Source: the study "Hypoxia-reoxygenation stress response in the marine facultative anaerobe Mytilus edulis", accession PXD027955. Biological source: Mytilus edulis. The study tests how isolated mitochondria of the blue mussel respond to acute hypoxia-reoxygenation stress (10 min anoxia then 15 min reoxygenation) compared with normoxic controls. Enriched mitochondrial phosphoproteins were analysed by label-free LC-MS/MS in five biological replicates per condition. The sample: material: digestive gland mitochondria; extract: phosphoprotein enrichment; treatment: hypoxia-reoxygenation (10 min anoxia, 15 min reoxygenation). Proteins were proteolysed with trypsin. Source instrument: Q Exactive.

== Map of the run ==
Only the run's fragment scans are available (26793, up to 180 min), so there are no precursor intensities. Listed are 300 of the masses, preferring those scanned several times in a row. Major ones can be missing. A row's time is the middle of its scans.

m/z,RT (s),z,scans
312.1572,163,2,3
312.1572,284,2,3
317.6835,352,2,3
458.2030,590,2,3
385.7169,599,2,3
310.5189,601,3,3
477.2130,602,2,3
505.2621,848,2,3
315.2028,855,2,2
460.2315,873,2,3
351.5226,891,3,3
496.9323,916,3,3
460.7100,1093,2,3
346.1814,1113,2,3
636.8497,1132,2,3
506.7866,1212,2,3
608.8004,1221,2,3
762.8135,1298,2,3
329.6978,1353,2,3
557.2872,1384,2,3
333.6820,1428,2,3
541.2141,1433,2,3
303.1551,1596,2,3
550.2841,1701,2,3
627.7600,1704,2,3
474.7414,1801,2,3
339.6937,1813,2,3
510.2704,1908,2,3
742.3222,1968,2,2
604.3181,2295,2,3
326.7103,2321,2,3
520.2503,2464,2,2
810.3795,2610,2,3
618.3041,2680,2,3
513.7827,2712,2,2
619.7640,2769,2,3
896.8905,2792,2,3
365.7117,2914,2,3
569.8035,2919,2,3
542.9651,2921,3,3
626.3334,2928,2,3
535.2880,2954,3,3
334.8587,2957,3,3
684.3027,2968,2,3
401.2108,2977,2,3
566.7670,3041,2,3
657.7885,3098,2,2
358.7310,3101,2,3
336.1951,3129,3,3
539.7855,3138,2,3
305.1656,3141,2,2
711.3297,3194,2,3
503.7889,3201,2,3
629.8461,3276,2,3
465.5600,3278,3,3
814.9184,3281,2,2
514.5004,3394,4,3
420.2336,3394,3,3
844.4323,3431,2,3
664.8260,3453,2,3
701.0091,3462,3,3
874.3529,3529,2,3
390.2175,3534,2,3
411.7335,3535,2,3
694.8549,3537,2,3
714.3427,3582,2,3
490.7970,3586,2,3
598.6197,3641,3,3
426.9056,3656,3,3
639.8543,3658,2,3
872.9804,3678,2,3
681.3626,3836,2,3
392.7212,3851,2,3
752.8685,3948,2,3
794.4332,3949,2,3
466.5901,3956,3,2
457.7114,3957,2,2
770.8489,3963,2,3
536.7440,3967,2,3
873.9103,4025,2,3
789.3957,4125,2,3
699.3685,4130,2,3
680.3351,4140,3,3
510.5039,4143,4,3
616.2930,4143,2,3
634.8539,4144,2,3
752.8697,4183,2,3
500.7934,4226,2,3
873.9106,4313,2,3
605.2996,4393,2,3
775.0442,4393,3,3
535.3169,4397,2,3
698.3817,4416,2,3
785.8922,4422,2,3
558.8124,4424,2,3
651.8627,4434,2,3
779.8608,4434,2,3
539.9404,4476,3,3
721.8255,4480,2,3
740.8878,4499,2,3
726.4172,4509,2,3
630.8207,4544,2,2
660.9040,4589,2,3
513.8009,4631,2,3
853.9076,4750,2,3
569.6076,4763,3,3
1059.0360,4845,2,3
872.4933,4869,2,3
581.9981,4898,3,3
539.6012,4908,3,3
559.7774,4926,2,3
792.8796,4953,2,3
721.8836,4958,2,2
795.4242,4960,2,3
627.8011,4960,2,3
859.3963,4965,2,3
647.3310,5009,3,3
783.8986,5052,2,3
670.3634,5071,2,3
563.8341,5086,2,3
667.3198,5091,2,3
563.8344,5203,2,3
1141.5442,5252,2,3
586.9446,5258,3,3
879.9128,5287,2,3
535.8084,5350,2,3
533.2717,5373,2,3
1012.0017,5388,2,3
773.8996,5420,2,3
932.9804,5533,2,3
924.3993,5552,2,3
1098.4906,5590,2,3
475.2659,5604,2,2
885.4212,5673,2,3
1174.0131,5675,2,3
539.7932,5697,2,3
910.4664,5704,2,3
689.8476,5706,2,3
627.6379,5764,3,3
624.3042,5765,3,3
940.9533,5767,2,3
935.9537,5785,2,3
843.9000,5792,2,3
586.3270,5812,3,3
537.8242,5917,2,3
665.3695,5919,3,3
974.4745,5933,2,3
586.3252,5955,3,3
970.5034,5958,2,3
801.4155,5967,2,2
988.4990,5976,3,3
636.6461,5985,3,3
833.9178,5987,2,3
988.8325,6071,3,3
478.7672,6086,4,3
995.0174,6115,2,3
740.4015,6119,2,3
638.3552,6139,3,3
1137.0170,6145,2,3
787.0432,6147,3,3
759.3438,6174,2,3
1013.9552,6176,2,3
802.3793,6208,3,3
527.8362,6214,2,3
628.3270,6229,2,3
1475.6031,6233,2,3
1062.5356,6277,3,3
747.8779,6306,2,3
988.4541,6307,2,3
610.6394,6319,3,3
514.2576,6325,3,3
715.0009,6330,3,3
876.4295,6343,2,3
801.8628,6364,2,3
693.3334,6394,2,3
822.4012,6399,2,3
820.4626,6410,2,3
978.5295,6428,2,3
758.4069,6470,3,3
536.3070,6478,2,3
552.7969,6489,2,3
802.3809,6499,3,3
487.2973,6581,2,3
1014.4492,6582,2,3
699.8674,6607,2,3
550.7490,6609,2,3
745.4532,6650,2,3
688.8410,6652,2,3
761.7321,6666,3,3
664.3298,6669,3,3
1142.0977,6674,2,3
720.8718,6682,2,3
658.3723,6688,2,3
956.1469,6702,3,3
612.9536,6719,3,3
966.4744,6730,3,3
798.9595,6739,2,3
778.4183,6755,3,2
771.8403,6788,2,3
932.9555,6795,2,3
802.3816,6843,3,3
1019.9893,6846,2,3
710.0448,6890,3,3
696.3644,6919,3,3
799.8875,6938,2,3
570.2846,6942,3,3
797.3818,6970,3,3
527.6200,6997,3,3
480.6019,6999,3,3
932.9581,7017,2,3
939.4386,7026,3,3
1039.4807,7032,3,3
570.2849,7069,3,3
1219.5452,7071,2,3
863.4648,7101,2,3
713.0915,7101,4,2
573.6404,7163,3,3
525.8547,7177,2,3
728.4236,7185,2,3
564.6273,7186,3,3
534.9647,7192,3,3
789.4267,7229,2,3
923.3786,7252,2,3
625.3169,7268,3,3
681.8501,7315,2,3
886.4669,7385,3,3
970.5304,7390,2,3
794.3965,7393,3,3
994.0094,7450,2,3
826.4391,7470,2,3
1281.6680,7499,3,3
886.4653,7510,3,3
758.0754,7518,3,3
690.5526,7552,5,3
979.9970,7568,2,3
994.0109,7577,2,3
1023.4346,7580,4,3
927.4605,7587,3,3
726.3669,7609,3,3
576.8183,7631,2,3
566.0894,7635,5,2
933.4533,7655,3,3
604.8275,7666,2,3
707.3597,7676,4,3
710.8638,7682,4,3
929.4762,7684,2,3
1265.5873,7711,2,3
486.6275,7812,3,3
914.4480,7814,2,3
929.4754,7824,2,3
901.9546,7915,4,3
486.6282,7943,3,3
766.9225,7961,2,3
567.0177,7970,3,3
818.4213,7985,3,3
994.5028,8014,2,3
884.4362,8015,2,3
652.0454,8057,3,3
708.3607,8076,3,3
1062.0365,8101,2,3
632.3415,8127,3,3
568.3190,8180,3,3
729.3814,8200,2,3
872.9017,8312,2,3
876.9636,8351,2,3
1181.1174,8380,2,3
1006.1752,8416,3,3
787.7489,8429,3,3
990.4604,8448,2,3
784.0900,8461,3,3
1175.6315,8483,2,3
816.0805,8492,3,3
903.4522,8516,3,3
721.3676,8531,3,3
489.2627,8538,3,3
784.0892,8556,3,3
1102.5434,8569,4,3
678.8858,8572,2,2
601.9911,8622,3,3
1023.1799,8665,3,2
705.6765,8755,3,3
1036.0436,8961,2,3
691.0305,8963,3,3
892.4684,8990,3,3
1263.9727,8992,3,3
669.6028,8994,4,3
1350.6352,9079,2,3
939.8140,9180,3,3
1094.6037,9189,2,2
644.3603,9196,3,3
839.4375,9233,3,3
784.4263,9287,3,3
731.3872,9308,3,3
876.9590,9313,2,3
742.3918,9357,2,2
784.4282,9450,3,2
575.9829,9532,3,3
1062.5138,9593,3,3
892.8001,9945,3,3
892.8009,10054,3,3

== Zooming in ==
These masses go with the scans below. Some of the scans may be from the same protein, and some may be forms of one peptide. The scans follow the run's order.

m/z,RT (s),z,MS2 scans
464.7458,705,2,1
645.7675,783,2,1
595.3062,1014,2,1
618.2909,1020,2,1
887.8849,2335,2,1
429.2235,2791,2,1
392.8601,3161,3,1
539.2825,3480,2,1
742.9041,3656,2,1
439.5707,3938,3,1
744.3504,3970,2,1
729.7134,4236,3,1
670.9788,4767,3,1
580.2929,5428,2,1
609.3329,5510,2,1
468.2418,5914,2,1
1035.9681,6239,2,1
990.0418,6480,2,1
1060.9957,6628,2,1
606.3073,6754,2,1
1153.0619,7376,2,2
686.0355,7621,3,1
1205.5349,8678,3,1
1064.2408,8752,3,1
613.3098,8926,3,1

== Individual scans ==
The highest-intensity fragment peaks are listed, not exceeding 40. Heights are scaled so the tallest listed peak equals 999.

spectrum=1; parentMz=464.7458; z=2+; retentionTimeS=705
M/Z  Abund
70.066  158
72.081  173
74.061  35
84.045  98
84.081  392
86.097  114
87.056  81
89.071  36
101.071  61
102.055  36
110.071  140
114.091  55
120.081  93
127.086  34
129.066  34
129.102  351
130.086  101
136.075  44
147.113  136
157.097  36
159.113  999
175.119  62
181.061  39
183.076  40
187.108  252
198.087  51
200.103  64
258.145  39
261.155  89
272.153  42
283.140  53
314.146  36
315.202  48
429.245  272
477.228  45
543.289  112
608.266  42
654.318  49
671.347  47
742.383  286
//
Identified fragments: y1 +K at 147.11, y2 +N at 261.16, y4 +PA at 429.25, y5 +N at 543.29, y6 +Q at 671.35, y7 +A at 742.38, b2 +SV at 187.11, b3 +A at 258.15, y1-18 at 129.10, y1-17 at 130.09, y6-17 at 654.32, a2 at 159.11, int(AQ) at 200.10, int(NPA) at 283.14, int(AQN) at 314.15, immonium P at 70.07, immonium V at 72.08, immonium Q-17 at 84.05, immonium K-17 at 84.08, immonium N at 87.06, immonium Q at 101.07
Potential peptides:
  SVAQNPANK, high, 99%
From: 15-hydroxyprostaglandin dehydrogenase [NAD(+)] (MEDL_37075, A0A8S3SW44)

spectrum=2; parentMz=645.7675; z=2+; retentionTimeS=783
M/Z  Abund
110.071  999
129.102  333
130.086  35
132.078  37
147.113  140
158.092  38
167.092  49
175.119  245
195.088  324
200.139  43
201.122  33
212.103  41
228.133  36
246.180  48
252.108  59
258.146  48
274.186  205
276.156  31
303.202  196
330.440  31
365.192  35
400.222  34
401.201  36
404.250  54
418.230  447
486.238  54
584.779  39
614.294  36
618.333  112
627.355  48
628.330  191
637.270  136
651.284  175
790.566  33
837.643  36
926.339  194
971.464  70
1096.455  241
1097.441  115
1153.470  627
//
Identified fragments: y1 +R at 175.12, y5 at 651.28, y7 +C(+57.02)D at 926.34, y9 +GI at 1096.46, y10 +G at 1153.47, b2 +HG at 195.09, b3 +G at 252.11, b4 +I at 365.19, y1-17 at 158.09, a2 at 167.09, int(GGI) at 228.13, immonium H at 110.07
Potential peptides:
  HGGIC(+57.02)DC(+71.04)QSSR, medium, 70%
From: Mitochondrial-processing peptidase subunit alpha (MEDL_49388, A0A8S3U0A7), if the peptide is right

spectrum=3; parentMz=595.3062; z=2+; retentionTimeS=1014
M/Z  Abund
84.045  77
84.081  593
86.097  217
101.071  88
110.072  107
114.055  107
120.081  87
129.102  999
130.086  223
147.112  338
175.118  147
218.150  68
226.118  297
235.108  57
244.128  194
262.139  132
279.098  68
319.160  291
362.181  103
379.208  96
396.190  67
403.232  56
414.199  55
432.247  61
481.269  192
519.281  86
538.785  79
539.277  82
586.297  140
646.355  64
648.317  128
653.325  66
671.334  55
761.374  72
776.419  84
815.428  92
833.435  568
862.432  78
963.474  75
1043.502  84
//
Identified fragments: y1 +K at 147.11, y2 +D at 262.14, y3 +G at 319.16, y4 +I at 432.25, y5 +S at 519.28, y6 +E at 648.32, y7 +K at 776.42, y8 +G at 833.44, y9(2+) +K at 481.27, y10(2+) +D at 538.79, b1 +(+42.01)-A at 114.06, b4 +DKG at 414.20, b6 +KE at 671.33, b10 at 1043.50, y1-18 at 129.10, y1-17 at 130.09, y2-18 at 244.13, y8-18 at 815.43, b4-18 at 396.19, b6-18 at 653.33, p-18(2+) at 586.30, immonium E-18 at 84.05, immonium K-17 at 84.08, immonium L/I at 86.10
Potential peptides:
  (+42.01)-ADKGKESIGDK, high, 99%
From: ATP1B (MEDL_63627, A0A8S3V676)

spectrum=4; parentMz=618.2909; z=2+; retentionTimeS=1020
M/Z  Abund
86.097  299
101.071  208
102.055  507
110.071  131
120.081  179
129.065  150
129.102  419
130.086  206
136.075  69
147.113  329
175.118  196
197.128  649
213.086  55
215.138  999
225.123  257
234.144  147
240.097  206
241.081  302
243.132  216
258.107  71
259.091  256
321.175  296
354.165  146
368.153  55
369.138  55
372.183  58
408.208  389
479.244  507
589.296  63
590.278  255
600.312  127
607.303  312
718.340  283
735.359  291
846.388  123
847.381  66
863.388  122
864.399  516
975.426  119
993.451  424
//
Identified fragments: y1 +K at 147.11, y2 +S at 234.14, y3 +S at 321.18, y4 +S at 408.21, y5 +A at 479.24, y6 +Q at 607.30, y7 +Q at 735.36, y8 +E at 864.40, y9 +E at 993.45, b2 +EL at 243.13, y1-18 at 129.10, y1-17 at 130.09, y6-18 at 589.30, y6-17 at 590.28, y7-17 at 718.34, y8-18 at 846.39, y8-17 at 847.38, y9-18 at 975.43, b2-18 at 225.12, b3-18 at 354.17, a1 at 102.06, a2 at 215.14, int(EQ-18) at 240.10, int(EE-18) at 241.08, int(EQ) at 258.11, int(EE) at 259.09, immonium L/I at 86.10, immonium Q at 101.07
Potential peptides:
  ELEEQQASSSK, high, 99%
From: EGF-like domain-containing protein (MEDL_4145, A0A8S3Q3K2)

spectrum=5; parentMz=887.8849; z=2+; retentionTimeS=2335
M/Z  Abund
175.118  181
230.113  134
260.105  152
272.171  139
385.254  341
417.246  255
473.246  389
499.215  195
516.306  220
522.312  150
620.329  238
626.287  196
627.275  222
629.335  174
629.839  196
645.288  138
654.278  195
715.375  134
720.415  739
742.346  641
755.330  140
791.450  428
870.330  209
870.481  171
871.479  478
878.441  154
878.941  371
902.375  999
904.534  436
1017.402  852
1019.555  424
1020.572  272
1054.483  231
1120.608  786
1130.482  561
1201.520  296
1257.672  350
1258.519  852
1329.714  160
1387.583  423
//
Identified fragments: y1 +R at 175.12, y2 +P at 272.17, y4 +NS at 473.25, y7 +PGD at 742.35, y8 +C(+57.02) at 902.38, y9 +D at 1017.40, y11 +AI at 1201.52, y13 +EG at 1387.58, b7 at 645.29, b11 at 1130.48, b5-18 at 499.22, b7-18 at 627.28
Potential peptides:
  TGTQEGAIDC(+57.02)PGDNSPR, high, 99%
From: ATP1B (MEDL_63627, A0A8S3V676)

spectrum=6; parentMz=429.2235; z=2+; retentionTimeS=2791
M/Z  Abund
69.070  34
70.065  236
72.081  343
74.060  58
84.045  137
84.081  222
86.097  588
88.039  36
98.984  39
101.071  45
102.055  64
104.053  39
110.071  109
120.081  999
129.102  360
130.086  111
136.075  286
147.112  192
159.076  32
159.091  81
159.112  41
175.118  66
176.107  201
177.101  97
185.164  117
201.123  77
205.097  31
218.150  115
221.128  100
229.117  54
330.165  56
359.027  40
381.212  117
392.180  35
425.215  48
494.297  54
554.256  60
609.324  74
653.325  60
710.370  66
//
Identified fragments: y1 +K at 147.11, y2 +A at 218.15, y3 +Y at 381.21, y4 +I at 494.30, y5 +D at 609.32, y6 +T at 710.37, y1-18 at 129.10, y1-17 at 130.09, y2-17 at 201.12, a2 at 221.13, int(DI) at 229.12, int(TDI) at 330.17, int(DIY) at 392.18, immonium T at 74.06, immonium K-17 at 84.08, immonium L/I at 86.10, immonium D at 88.04, immonium F at 120.08, immonium Y at 136.08
Potential peptides:
  FTDIYAK, high, 99%
From: Kinesin-like KIF1-type domain-containing protein (MEDL_16480, A0A8S3R3X3)

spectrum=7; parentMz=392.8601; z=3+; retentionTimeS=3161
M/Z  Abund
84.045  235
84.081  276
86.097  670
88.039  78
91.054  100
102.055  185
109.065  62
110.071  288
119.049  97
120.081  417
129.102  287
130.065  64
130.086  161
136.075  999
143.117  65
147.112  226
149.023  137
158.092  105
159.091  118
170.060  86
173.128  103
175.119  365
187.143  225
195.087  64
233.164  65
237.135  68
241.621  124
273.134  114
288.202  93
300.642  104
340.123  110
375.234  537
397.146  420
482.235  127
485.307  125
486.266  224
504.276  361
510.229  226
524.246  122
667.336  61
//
Identified fragments: y1 +R at 175.12, y2 +L at 288.20, y3 +S at 375.23, y4 +E at 504.28, y5 +Y at 667.34, b3 +DSH at 340.12, b4 +G at 397.15, b5 +I at 510.23, y1-17 at 158.09, y4-18 at 486.27, a1 at 88.04, a5 at 482.24, int(HG) at 195.09, immonium E-18 at 84.05, immonium L/I at 86.10, immonium E at 102.06, immonium H at 110.07, immonium Y at 136.08
Potential peptides:
  DSHGIYESLR, high, 99%
From: Uncharacterized protein (MEDL_50514, A0A8S3U353)

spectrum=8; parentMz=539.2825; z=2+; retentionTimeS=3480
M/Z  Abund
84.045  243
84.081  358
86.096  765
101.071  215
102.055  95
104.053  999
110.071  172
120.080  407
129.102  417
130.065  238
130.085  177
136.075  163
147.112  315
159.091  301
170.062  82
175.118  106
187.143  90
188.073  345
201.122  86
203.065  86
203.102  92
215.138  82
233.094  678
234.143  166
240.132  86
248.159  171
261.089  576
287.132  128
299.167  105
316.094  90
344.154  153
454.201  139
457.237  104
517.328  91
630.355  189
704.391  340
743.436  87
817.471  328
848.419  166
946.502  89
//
Identified fragments: y1 +K at 147.11, y2 +T at 248.16, y7 at 704.39, y8 +L at 817.47, b2 +ME at 261.09, y1-18 at 129.10, y1-17 at 130.09, a2 at 233.09, int(IT-28) at 187.14, int(IT) at 215.14, int(TNA) at 287.13, int(NAI) at 299.17, int(GTNA) at 344.15, immonium E-18 at 84.05, immonium K-17 at 84.08, immonium L/I at 86.10, immonium E at 102.06, immonium M at 104.05
Potential peptides:
  MELGTNAITK, high, 99%
From: TRIM2_3 (MEDL_35668, A0A8S3SQ87)

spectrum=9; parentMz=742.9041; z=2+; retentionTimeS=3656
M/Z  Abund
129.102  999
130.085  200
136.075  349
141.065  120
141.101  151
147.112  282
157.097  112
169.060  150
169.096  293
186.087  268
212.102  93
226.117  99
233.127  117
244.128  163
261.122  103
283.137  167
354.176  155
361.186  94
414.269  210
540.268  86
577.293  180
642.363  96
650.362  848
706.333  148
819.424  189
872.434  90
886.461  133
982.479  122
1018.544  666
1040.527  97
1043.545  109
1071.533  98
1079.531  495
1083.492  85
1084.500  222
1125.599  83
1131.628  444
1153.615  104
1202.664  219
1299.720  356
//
Identified fragments: y1 +K at 147.11, y4 +PGL at 414.27, y6 +PM at 642.36, y9 +GYR at 1018.54, y10 +L at 1131.63, y11 +A at 1202.66, y12 +P at 1299.72, y12(2+) at 650.36, b2 +AN at 186.09, b3 +P at 283.14, b4 +A at 354.18, b10 at 1071.53, y1-18 at 129.10, y1-17 at 130.09, b2-17 at 169.06, a10 at 1043.55, int(PA-28) at 141.10, int(PA) at 169.10, int(NP) at 212.10, immonium Y at 136.08
Potential peptides:
  ANPALGYRPMPGLK, high, 99%
From: ATP1B (MEDL_63627, A0A8S3V676)

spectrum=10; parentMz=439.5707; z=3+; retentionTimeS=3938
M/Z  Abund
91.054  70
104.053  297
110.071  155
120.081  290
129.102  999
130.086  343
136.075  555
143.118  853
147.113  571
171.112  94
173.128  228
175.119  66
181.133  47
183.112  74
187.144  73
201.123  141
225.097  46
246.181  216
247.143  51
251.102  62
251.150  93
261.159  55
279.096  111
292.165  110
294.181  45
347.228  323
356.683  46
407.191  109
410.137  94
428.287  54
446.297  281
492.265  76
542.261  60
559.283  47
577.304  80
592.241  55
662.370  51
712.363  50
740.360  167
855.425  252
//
Identified fragments: y1 +K at 147.11, y2 +V at 246.18, y3 +T at 347.23, y4 +V at 446.30, y7 +DYM at 855.43, y8(2+) +K at 492.27, b2 +GL at 171.11, b6 at 740.36, y1-18 at 129.10, y1-17 at 130.09, y4-18 at 428.29, b5-18 at 559.28, a2 at 143.12, a6 at 712.36, int(VT-28) at 173.13, int(VT-18) at 183.11, int(VT) at 201.12, int(DY-28) at 251.10, int(DY) at 279.10, int(YK) at 292.17, int(YKD) at 407.19, int(DYM) at 410.14, immonium M at 104.05, immonium Y at 136.08
Potential peptides:
  GLYKDYMVTVK, high, 99%
From: ATP1B (MEDL_63627, A0A8S3V676)

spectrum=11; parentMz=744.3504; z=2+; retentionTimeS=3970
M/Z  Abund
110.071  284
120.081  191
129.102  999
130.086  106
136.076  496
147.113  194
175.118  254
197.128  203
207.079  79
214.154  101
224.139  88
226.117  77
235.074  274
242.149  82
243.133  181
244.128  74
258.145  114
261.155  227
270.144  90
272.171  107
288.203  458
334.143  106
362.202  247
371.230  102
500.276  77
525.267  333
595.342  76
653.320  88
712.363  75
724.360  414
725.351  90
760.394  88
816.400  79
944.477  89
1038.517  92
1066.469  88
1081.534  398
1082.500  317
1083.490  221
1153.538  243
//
Identified fragments: y1 +K at 147.11, y3 +GG at 261.16, y4 +T at 362.20, y5 +Y at 525.27, y6 +Q at 653.32, y7 +A at 724.36, y10 +NSL at 1038.52, y11 +D at 1153.54, b2 +M(+15.99)S at 235.07, b3 +V at 334.14, y1-18 at 129.10, y1-17 at 130.09, y3-17 at 244.13, b3-64 at 270.14, a2 at 207.08, immonium Y at 136.08
Potential peptides:
  M(+15.99)SVDNSLAQYTGGK picked at isotope +1, high, 99%
From: Mitochondrial-processing peptidase subunit alpha (MEDL_49388, A0A8S3U0A7)

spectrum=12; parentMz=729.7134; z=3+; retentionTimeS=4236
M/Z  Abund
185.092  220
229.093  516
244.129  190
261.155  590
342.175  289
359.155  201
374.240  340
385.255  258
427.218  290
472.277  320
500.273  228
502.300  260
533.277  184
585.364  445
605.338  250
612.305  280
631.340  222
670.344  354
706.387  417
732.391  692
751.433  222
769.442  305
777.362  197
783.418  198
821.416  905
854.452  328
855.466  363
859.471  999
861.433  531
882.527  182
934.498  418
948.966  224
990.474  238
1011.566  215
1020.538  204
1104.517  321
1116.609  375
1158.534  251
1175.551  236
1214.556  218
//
Identified fragments: no assignments
Potential peptides: not identified
Part of the spectrum fits: IKETLPSLEANEETEQINK, charge 3, m/z 729.38; its peaks: y2 at 261.16, y3 at 374.24, b4 at 472.28, y4 at 502.30, b5 at 585.36, y5 at 631.34, y6 at 732.39, b7 at 769.44, y7 at 861.43, b8 at 882.53, y8 at 990.47, b9 at 1011.57, y9 at 1104.52, y10 at 1175.55

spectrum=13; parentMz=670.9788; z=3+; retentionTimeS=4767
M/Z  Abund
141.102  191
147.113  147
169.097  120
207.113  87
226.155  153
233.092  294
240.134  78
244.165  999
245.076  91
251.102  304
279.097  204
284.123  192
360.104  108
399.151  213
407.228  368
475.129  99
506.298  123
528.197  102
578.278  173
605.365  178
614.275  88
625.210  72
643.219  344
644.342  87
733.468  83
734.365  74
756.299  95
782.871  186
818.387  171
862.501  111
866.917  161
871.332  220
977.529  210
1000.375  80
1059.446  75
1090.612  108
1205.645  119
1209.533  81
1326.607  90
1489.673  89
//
Identified fragments: y1 +K at 147.11, y2 +P at 244.17, y3 +Y at 407.23, y4 +V at 506.30, y5 +V at 605.37, y7 +EK at 862.50, y8 +D at 977.53, y9 +L at 1090.61, y10 +D at 1205.65, y13(2+) +DDE at 782.87, y14(2+) +A at 818.39, y15(2+) +P at 866.92, y15(3+) at 578.28, b2 +YD at 279.10, y2-18 at 226.16, a2 at 251.10, int(PA-28) at 141.10, int(PA) at 169.10, int(DE) at 245.08, int(DPA) at 284.12, int(DDE) at 360.10, int(DPAD) at 399.15, int(DDED) at 475.13, int(PADDED) at 643.22
Potential peptides:
  YDPADDEDLDEKVVYPK, high, 99%
From: PRKAR (MEDL_1603, A0A8S3PWV4)

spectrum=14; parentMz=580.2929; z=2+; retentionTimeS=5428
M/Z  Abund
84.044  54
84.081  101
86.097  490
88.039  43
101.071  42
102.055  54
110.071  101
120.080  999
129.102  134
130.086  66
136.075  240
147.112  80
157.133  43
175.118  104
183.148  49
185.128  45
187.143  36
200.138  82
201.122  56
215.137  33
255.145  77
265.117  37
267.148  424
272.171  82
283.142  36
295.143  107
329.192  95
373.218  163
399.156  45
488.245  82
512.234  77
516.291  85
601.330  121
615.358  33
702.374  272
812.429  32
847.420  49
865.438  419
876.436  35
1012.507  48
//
Identified fragments: y1 +R at 175.12, y2 +P at 272.17, y3 +T at 373.22, y4 +D at 488.25, y5 +L at 601.33, y6 +T at 702.37, y7 +Y at 865.44, y8 +F at 1012.51, b2 +FF at 295.14, y2-17 at 255.15, y7-18 at 847.42, a2 at 267.15, int(TL-28) at 187.14, int(TL) at 215.14, int(YT) at 265.12, immonium L/I at 86.10, immonium D at 88.04, immonium F at 120.08, immonium Y at 136.08
Potential peptides:
  FFYTLDTPR, high, 99%
From: Sorting nexin (MEDL_56230, A0A8S3UJS3)

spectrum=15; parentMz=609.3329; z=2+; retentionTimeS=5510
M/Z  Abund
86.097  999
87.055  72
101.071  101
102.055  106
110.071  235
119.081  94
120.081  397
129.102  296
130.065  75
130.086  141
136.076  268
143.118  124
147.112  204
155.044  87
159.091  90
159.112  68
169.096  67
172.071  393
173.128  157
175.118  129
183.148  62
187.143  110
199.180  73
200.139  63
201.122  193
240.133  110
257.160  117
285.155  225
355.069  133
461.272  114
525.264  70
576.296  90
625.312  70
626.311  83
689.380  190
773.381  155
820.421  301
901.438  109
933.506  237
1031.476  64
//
Identified fragments: y1 +K at 147.11, y4 +NSL at 461.27, y5 +D at 576.30, y6 +L at 689.38, y7 +M at 820.42, y8 +L at 933.51, b2 +GN at 172.07, b3 +I at 285.16, y1-18 at 129.10, y1-17 at 130.09, b2-17 at 155.04, a3 at 257.16, int(SL-28) at 173.13, int(SL) at 201.12, immonium L/I at 86.10, immonium N at 87.06
Potential peptides:
  GNILMLDNSLK, high, 99%
From: TRIM2_3 (MEDL_35668, A0A8S3SQ87)

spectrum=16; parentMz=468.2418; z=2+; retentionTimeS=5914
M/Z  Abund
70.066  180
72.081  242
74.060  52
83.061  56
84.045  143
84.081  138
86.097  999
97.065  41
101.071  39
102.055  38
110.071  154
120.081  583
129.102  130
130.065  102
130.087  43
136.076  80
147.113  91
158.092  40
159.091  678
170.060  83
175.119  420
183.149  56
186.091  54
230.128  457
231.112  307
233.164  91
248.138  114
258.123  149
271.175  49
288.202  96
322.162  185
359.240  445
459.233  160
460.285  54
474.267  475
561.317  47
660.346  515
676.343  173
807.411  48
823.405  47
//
Identified fragments: y1 +R at 175.12, y2 +L at 288.20, y3 +A at 359.24, y4 +D at 474.27, y5 +W at 660.35, y6 +F at 807.41, y1-17 at 158.09, y2-17 at 271.18, y5-17(2+) at 322.16, b2-18 at 258.12, a1 at 101.07, a2 at 248.14, p-18(2+) at 459.23, immonium Q-17 at 84.05, immonium L/I at 86.10, immonium F at 120.08, immonium W at 159.09
Potential peptides:
  QFWDALR, high, 99%
From: Pyruvate phosphate dikinase AMP/ATP-binding domain-containing protein (MEDL_59298, A0A8S3UZ44)

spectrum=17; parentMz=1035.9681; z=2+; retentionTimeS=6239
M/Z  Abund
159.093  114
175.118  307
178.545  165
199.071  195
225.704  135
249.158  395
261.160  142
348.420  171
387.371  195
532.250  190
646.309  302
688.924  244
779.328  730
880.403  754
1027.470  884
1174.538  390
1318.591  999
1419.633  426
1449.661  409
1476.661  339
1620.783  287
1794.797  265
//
Identified fragments: y1 +R at 175.12, y5 at 646.31, y7 +AY at 880.40, y8 +F at 1027.47, y9 +F at 1174.54, y11 +GS at 1318.59, y12 +T at 1419.63, y13 +G at 1476.66, a2 at 249.16, immonium W at 159.09
Potential peptides:
  LYSSGSGTGSFFAYNGWNR, high, 99%
From: DnaJ homolog subfamily C member 10 (MEDL_29677, A0A8S3S284)

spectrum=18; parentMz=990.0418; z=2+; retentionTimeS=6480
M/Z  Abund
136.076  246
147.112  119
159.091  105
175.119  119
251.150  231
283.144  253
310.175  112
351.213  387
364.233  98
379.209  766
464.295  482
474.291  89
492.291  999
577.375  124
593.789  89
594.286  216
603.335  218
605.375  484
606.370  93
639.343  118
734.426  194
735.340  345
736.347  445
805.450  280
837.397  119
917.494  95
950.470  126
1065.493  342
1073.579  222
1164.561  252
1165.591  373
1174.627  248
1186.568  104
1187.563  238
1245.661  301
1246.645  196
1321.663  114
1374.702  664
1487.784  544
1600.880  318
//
Identified fragments: y1 +K at 147.11, y4 +EVV at 474.29, y5 +E at 603.34, y8 +NTV at 917.49, y10 +GV at 1073.58, y11 +T at 1174.63, y12 +A at 1245.66, y13 +E at 1374.70, y14 +I at 1487.78, y15 +L at 1600.88, b4 at 379.21, b5 +L at 492.29, b6 +I at 605.38, b7 +E at 734.43, b8 +A at 805.45, b13(2+) at 639.34, a4 at 351.21, a5 at 464.30, int(LH) at 251.15, int(LHL) at 364.23
Potential peptides:
  GALHLIEATGVNTVEEVVK, high, 99%
From: 15-hydroxyprostaglandin dehydrogenase [NAD(+)] (MEDL_37075, A0A8S3SW44)

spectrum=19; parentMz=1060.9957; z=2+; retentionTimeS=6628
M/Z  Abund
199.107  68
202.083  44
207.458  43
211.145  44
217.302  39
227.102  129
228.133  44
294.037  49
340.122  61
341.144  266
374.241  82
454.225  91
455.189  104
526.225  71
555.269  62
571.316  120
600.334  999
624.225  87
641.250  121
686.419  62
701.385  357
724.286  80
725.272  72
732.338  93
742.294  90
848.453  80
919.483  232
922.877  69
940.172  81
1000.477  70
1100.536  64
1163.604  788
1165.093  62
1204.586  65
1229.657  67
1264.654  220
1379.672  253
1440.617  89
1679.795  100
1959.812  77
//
Identified fragments: y3 +NIK at 374.24, y5 +PE at 600.33, y6 +T at 701.39, y7 +F at 848.45, y8 +A at 919.48, y10 +PF at 1163.60, y11 +T at 1264.65, y12 +D at 1379.67, b7 at 742.29, b7-18 at 724.29, b7-17 at 725.27, int(TP) at 199.11, int(PE) at 227.10, int(NI) at 228.13, int(PEN) at 341.14, int(PENI) at 454.23, int(PENN) at 455.19, int(PENNA) at 526.23, int(PENNAD) at 641.25
Potential peptides:
  DTPENNADTPFAFTPENIK, fairly high, 90%
From: NDUFV2 (MEDL_39194, A0A8S3T3R2)

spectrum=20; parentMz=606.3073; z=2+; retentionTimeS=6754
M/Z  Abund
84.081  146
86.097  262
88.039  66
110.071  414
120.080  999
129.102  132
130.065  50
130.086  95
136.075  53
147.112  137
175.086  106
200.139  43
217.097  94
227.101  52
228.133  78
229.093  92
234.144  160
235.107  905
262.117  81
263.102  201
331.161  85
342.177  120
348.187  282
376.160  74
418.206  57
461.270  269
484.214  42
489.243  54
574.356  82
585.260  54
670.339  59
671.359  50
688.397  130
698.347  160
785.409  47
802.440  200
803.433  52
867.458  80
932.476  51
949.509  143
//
Identified fragments: y1 +K at 147.11, y2 +S at 234.14, y3 +N at 348.19, y4 +I at 461.27, y5 +I at 574.36, y6 +N at 688.40, y7 +N at 802.44, y8 +F at 949.51, b2 +DF at 263.10, y1-18 at 129.10, y1-17 at 130.09, y3-17 at 331.16, y7-17 at 785.41, y8-17 at 932.48, a1 at 88.04, a2 at 235.11, int(NI-28) at 200.14, int(NI) at 228.13, int(NN) at 229.09, int(FN) at 262.12, int(NNI) at 342.18, int(FNN) at 376.16, int(FNNI) at 489.24, immonium K-17 at 84.08, immonium L/I at 86.10, immonium F at 120.08
Potential peptides:
  DFFNNIINSK, high, 99%
From: DnaJ homolog subfamily C member 10 (MEDL_29677, A0A8S3S284)
Another precursor seems to contribute: RDPDTIHLPELSFFK, charge 3, m/z 605.65; its peaks: b4 at 484.21, b5 at 585.26, b6 at 698.35, y7 at 867.46

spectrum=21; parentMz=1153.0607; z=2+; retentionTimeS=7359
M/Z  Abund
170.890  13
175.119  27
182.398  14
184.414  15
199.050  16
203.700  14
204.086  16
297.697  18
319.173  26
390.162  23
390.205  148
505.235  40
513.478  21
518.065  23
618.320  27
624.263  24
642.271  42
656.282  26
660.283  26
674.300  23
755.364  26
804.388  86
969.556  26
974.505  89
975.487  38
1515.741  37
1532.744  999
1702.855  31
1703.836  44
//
Identified fragments: y1 +R at 175.12, y3 +GS at 319.17, y4 +A at 390.21, y5 +D at 505.24, y6 +I at 618.32, y9 +GLW at 974.51, y14 at 1532.74, y16 +GI at 1702.86, b7 at 660.28, b7-18 at 642.27, b8-18 at 755.36
Potential peptides:
  VATEDSGIPTC(+57.02)TVGLWIDAGSR, fairly high, 90%
From: PMPCB (MEDL_35824, A0A8S3SL70)

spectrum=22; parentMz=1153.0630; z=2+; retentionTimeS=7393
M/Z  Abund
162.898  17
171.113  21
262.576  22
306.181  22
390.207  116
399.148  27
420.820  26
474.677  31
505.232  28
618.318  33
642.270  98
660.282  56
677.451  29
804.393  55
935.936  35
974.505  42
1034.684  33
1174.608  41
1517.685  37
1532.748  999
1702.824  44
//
The same precursor as scan 21. Shared peaks include scan 21's b7, y4, y5, y6, y9, y14 and y16.
Identified fragments: y4 at 390.21, y5 +D at 505.23, y6 +I at 618.32, y7 +W at 804.39, y9 +GL at 974.51, y11 +TV at 1174.61, y14 +PTC(+57.02) at 1532.75, y16 +GI at 1702.82, b2 +VA at 171.11, b7 at 660.28, b7-18 at 642.27
Potential peptides:
  VATEDSGIPTC(+57.02)TVGLWIDAGSR, fairly high, 90%
From: PMPCB (MEDL_35824, A0A8S3SL70)

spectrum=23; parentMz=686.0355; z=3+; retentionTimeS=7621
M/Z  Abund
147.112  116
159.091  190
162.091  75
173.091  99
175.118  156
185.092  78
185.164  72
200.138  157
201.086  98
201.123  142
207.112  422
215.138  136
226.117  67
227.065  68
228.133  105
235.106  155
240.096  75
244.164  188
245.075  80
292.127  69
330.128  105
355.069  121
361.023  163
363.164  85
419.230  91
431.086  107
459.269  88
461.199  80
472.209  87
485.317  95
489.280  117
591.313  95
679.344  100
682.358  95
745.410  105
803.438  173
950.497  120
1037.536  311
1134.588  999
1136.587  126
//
Identified fragments: y1 +R at 175.12, y4 +QVS at 489.28, y7 +SNI at 803.44, y8 +F at 950.50, y9 +S at 1037.54, y10 +P at 1134.59, b2 +SF at 235.11, b4 +IA at 419.23, a2 at 207.11, int(PS) at 185.09, int(QV-28) at 200.14, int(QV) at 228.13, int(YQ) at 292.13, int(AYQ) at 363.16
Potential peptides:
  SFIAYQVIPSFSNIQVSR, fairly high, 90%
From: Sorting nexin (MEDL_56230, A0A8S3UJS3)

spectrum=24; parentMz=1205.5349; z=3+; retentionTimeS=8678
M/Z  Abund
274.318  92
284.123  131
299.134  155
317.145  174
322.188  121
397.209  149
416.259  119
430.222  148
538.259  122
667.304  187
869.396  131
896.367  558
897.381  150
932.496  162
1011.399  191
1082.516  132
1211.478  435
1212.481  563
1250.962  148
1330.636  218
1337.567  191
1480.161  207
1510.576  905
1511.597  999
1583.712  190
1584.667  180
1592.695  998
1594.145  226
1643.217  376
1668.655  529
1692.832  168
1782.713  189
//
Identified fragments: y2 +FR at 322.19, y4 +SE at 538.26, y5 +E at 667.30, y7 +ND at 896.37, y8 +D at 1011.40, y10 +AE at 1211.48, y13 +PSD at 1510.58, y15 +GT at 1668.66, y23(2+) at 1337.57, b5 at 430.22, int(PEG) at 284.12, int(PEGL) at 397.21, y10 13C at 1212.48
Potential peptides:
  SGAITPEGLIEDDFEKELGTPSDAEDNDESEFR picked at isotope +2, medium, 80%
  SGATIPEGLIEDDFEKELGTPSDAEDNDESEFR picked at isotope +2, very low, 5%
From: Uncharacterized protein (MEDL_4383, A0A8S3PY65), if the peptide is right

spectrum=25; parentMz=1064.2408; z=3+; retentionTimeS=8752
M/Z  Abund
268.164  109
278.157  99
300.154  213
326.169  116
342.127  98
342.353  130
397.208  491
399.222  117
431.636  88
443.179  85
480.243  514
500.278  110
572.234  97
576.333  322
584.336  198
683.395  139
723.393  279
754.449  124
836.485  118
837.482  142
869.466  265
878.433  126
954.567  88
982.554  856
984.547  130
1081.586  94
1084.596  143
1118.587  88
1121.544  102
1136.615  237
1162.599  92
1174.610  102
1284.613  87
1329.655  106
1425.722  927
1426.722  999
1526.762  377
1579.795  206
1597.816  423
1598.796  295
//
Identified fragments: y5 at 576.33, y6 +F at 723.39, y7 +L at 836.49, y9 +TF at 1084.60, y12 +PDE at 1425.72, y13 +T at 1526.76, y14 +A at 1597.82, b3 +EAV at 300.15, b4 +V at 399.22, b7 +NKI at 754.45, b8 +D at 869.47, b9 +I at 982.55, b11 +PG at 1136.62, y14-18 at 1579.80, int(IPG) at 268.16, int(DIP) at 326.17, int(PDE) at 342.13, int(PGLE) at 397.21, int(TPDE) at 443.18, y7 13C at 837.48, y12 13C at 1426.72
Potential peptides:
  EAVVNKIDIPGLETIATPDETFLFTTNIK picked at isotope +1, fairly high, 90%
From: TRIM2_3 (MEDL_35668, A0A8S3SQ87)

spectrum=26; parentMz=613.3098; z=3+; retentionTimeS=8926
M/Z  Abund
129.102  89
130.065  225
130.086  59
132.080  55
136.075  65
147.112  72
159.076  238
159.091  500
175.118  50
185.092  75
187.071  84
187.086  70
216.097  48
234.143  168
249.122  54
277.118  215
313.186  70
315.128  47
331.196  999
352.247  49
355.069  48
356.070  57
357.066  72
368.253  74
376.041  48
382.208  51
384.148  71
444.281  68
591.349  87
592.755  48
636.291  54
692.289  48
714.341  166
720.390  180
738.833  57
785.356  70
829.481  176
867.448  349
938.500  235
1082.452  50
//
Identified fragments: y1 +K at 147.11, y2 +S at 234.14, y3 +P at 331.20, y4 +L at 444.28, y5 +F at 591.35, y6 +E at 720.39, y8 +AF at 938.50, b2 +DA at 187.07, b3 +Q at 315.13, b7 at 714.34, y1-18 at 129.10, y1-17 at 130.09, y3-18 at 313.19, b4-18 at 384.15, a2 at 159.08, int(PS) at 185.09, int(QS) at 216.10, int(FE-28) at 249.12, int(FE) at 277.12, immonium W at 159.09
Potential peptides:
  DAQSLQAWAFEFLPSK, high, 99%
From: DnaJ homolog subfamily C member 10 (MEDL_29677, A0A8S3S284)

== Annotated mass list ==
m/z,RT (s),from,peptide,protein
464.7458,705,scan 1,SVAQNPANK,15-hydroxyprostaglandin dehydrogenase [NAD(+)] (A0A8S3SW44)
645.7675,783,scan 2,HGGIC(+57.02)DC(+71.04)QSSR (uncertain),"Mitochondrial-processing peptidase subunit alpha (A0A8S3U0A7), if the peptide is right"
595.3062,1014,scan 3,(+42.01)-ADKGKESIGDK,ATP1B (A0A8S3V676)
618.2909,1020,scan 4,ELEEQQASSSK,EGF-like domain-containing protein (A0A8S3Q3K2)
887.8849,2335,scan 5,TGTQEGAIDC(+57.02)PGDNSPR,ATP1B (A0A8S3V676)
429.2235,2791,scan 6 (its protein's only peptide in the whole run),FTDIYAK,Kinesin-like KIF1-type domain-containing protein (A0A8S3R3X3) (rests on one peptide)
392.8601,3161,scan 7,DSHGIYESLR,Uncharacterized protein (A0A8S3U353)
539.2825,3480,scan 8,MELGTNAITK,TRIM2_3 (A0A8S3SQ87)
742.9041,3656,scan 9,ANPALGYRPMPGLK,ATP1B (A0A8S3V676)
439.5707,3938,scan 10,GLYKDYMVTVK,ATP1B (A0A8S3V676)
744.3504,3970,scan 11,M(+15.99)SVDNSLAQYTGGK picked at isotope +1,Mitochondrial-processing peptidase subunit alpha (A0A8S3U0A7)
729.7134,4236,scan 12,unassigned,-
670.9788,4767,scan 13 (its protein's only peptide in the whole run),YDPADDEDLDEKVVYPK,PRKAR (A0A8S3PWV4) (rests on one peptide)
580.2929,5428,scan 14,FFYTLDTPR,Sorting nexin (A0A8S3UJS3)
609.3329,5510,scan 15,GNILMLDNSLK,TRIM2_3 (A0A8S3SQ87)
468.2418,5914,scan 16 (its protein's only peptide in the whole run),QFWDALR,Pyruvate phosphate dikinase AMP/ATP-binding domain-containing protein (A0A8S3UZ44) (rests on one peptide)
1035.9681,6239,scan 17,LYSSGSGTGSFFAYNGWNR,DnaJ homolog subfamily C member 10 (A0A8S3S284)
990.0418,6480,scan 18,GALHLIEATGVNTVEEVVK,15-hydroxyprostaglandin dehydrogenase [NAD(+)] (A0A8S3SW44)
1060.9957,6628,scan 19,DTPENNADTPFAFTPENIK,NDUFV2 (A0A8S3T3R2)
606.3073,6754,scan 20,DFFNNIINSK,DnaJ homolog subfamily C member 10 (A0A8S3S284)
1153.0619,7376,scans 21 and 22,VATEDSGIPTC(+57.02)TVGLWIDAGSR,PMPCB (A0A8S3SL70)
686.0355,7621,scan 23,SFIAYQVIPSFSNIQVSR,Sorting nexin (A0A8S3UJS3)
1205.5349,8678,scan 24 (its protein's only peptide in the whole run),SGAITPEGLIEDDFEKELGTPSDAEDNDESEFR picked at isotope +2 (uncertain),"Uncharacterized protein (A0A8S3PY65), if the peptide is right (rests on one peptide)"
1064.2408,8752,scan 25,EAVVNKIDIPGLETIATPDETFLFTTNIK picked at isotope +1,TRIM2_3 (A0A8S3SQ87)
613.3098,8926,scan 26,DAQSLQAWAFEFLPSK,DnaJ homolog subfamily C member 10 (A0A8S3S284)

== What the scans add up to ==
- Scans 1 and 18: 2 peptides of 15-hydroxyprostaglandin dehydrogenase [NAD(+)] (MEDL_37075, A0A8S3SW44). These scans cover residues 164-172 and 213-231 of its 267 residues.
- Scans 3, 5, 9 and 10: 4 peptides of ATP1B (MEDL_63627, A0A8S3V676). These scans cover residues 2-12, 81-94, 122-138 and 205-215 of its 226 residues.
- Scans 8, 15 and 25: 3 peptides of TRIM2_3 (MEDL_35668, A0A8S3SQ87). These scans cover residues 307-316, 342-370 and 519-529 of its 582 residues.
- Scans 14 and 23: 2 peptides of Sorting nexin (MEDL_56230, A0A8S3UJS3). These scans cover residues 253-270 and 363-371 of its 579 residues.
- Scans 17, 20 and 26: 3 peptides of DnaJ homolog subfamily C member 10 (MEDL_29677, A0A8S3S284). These scans cover residues 288-322 and 330-339 of its 402 residues.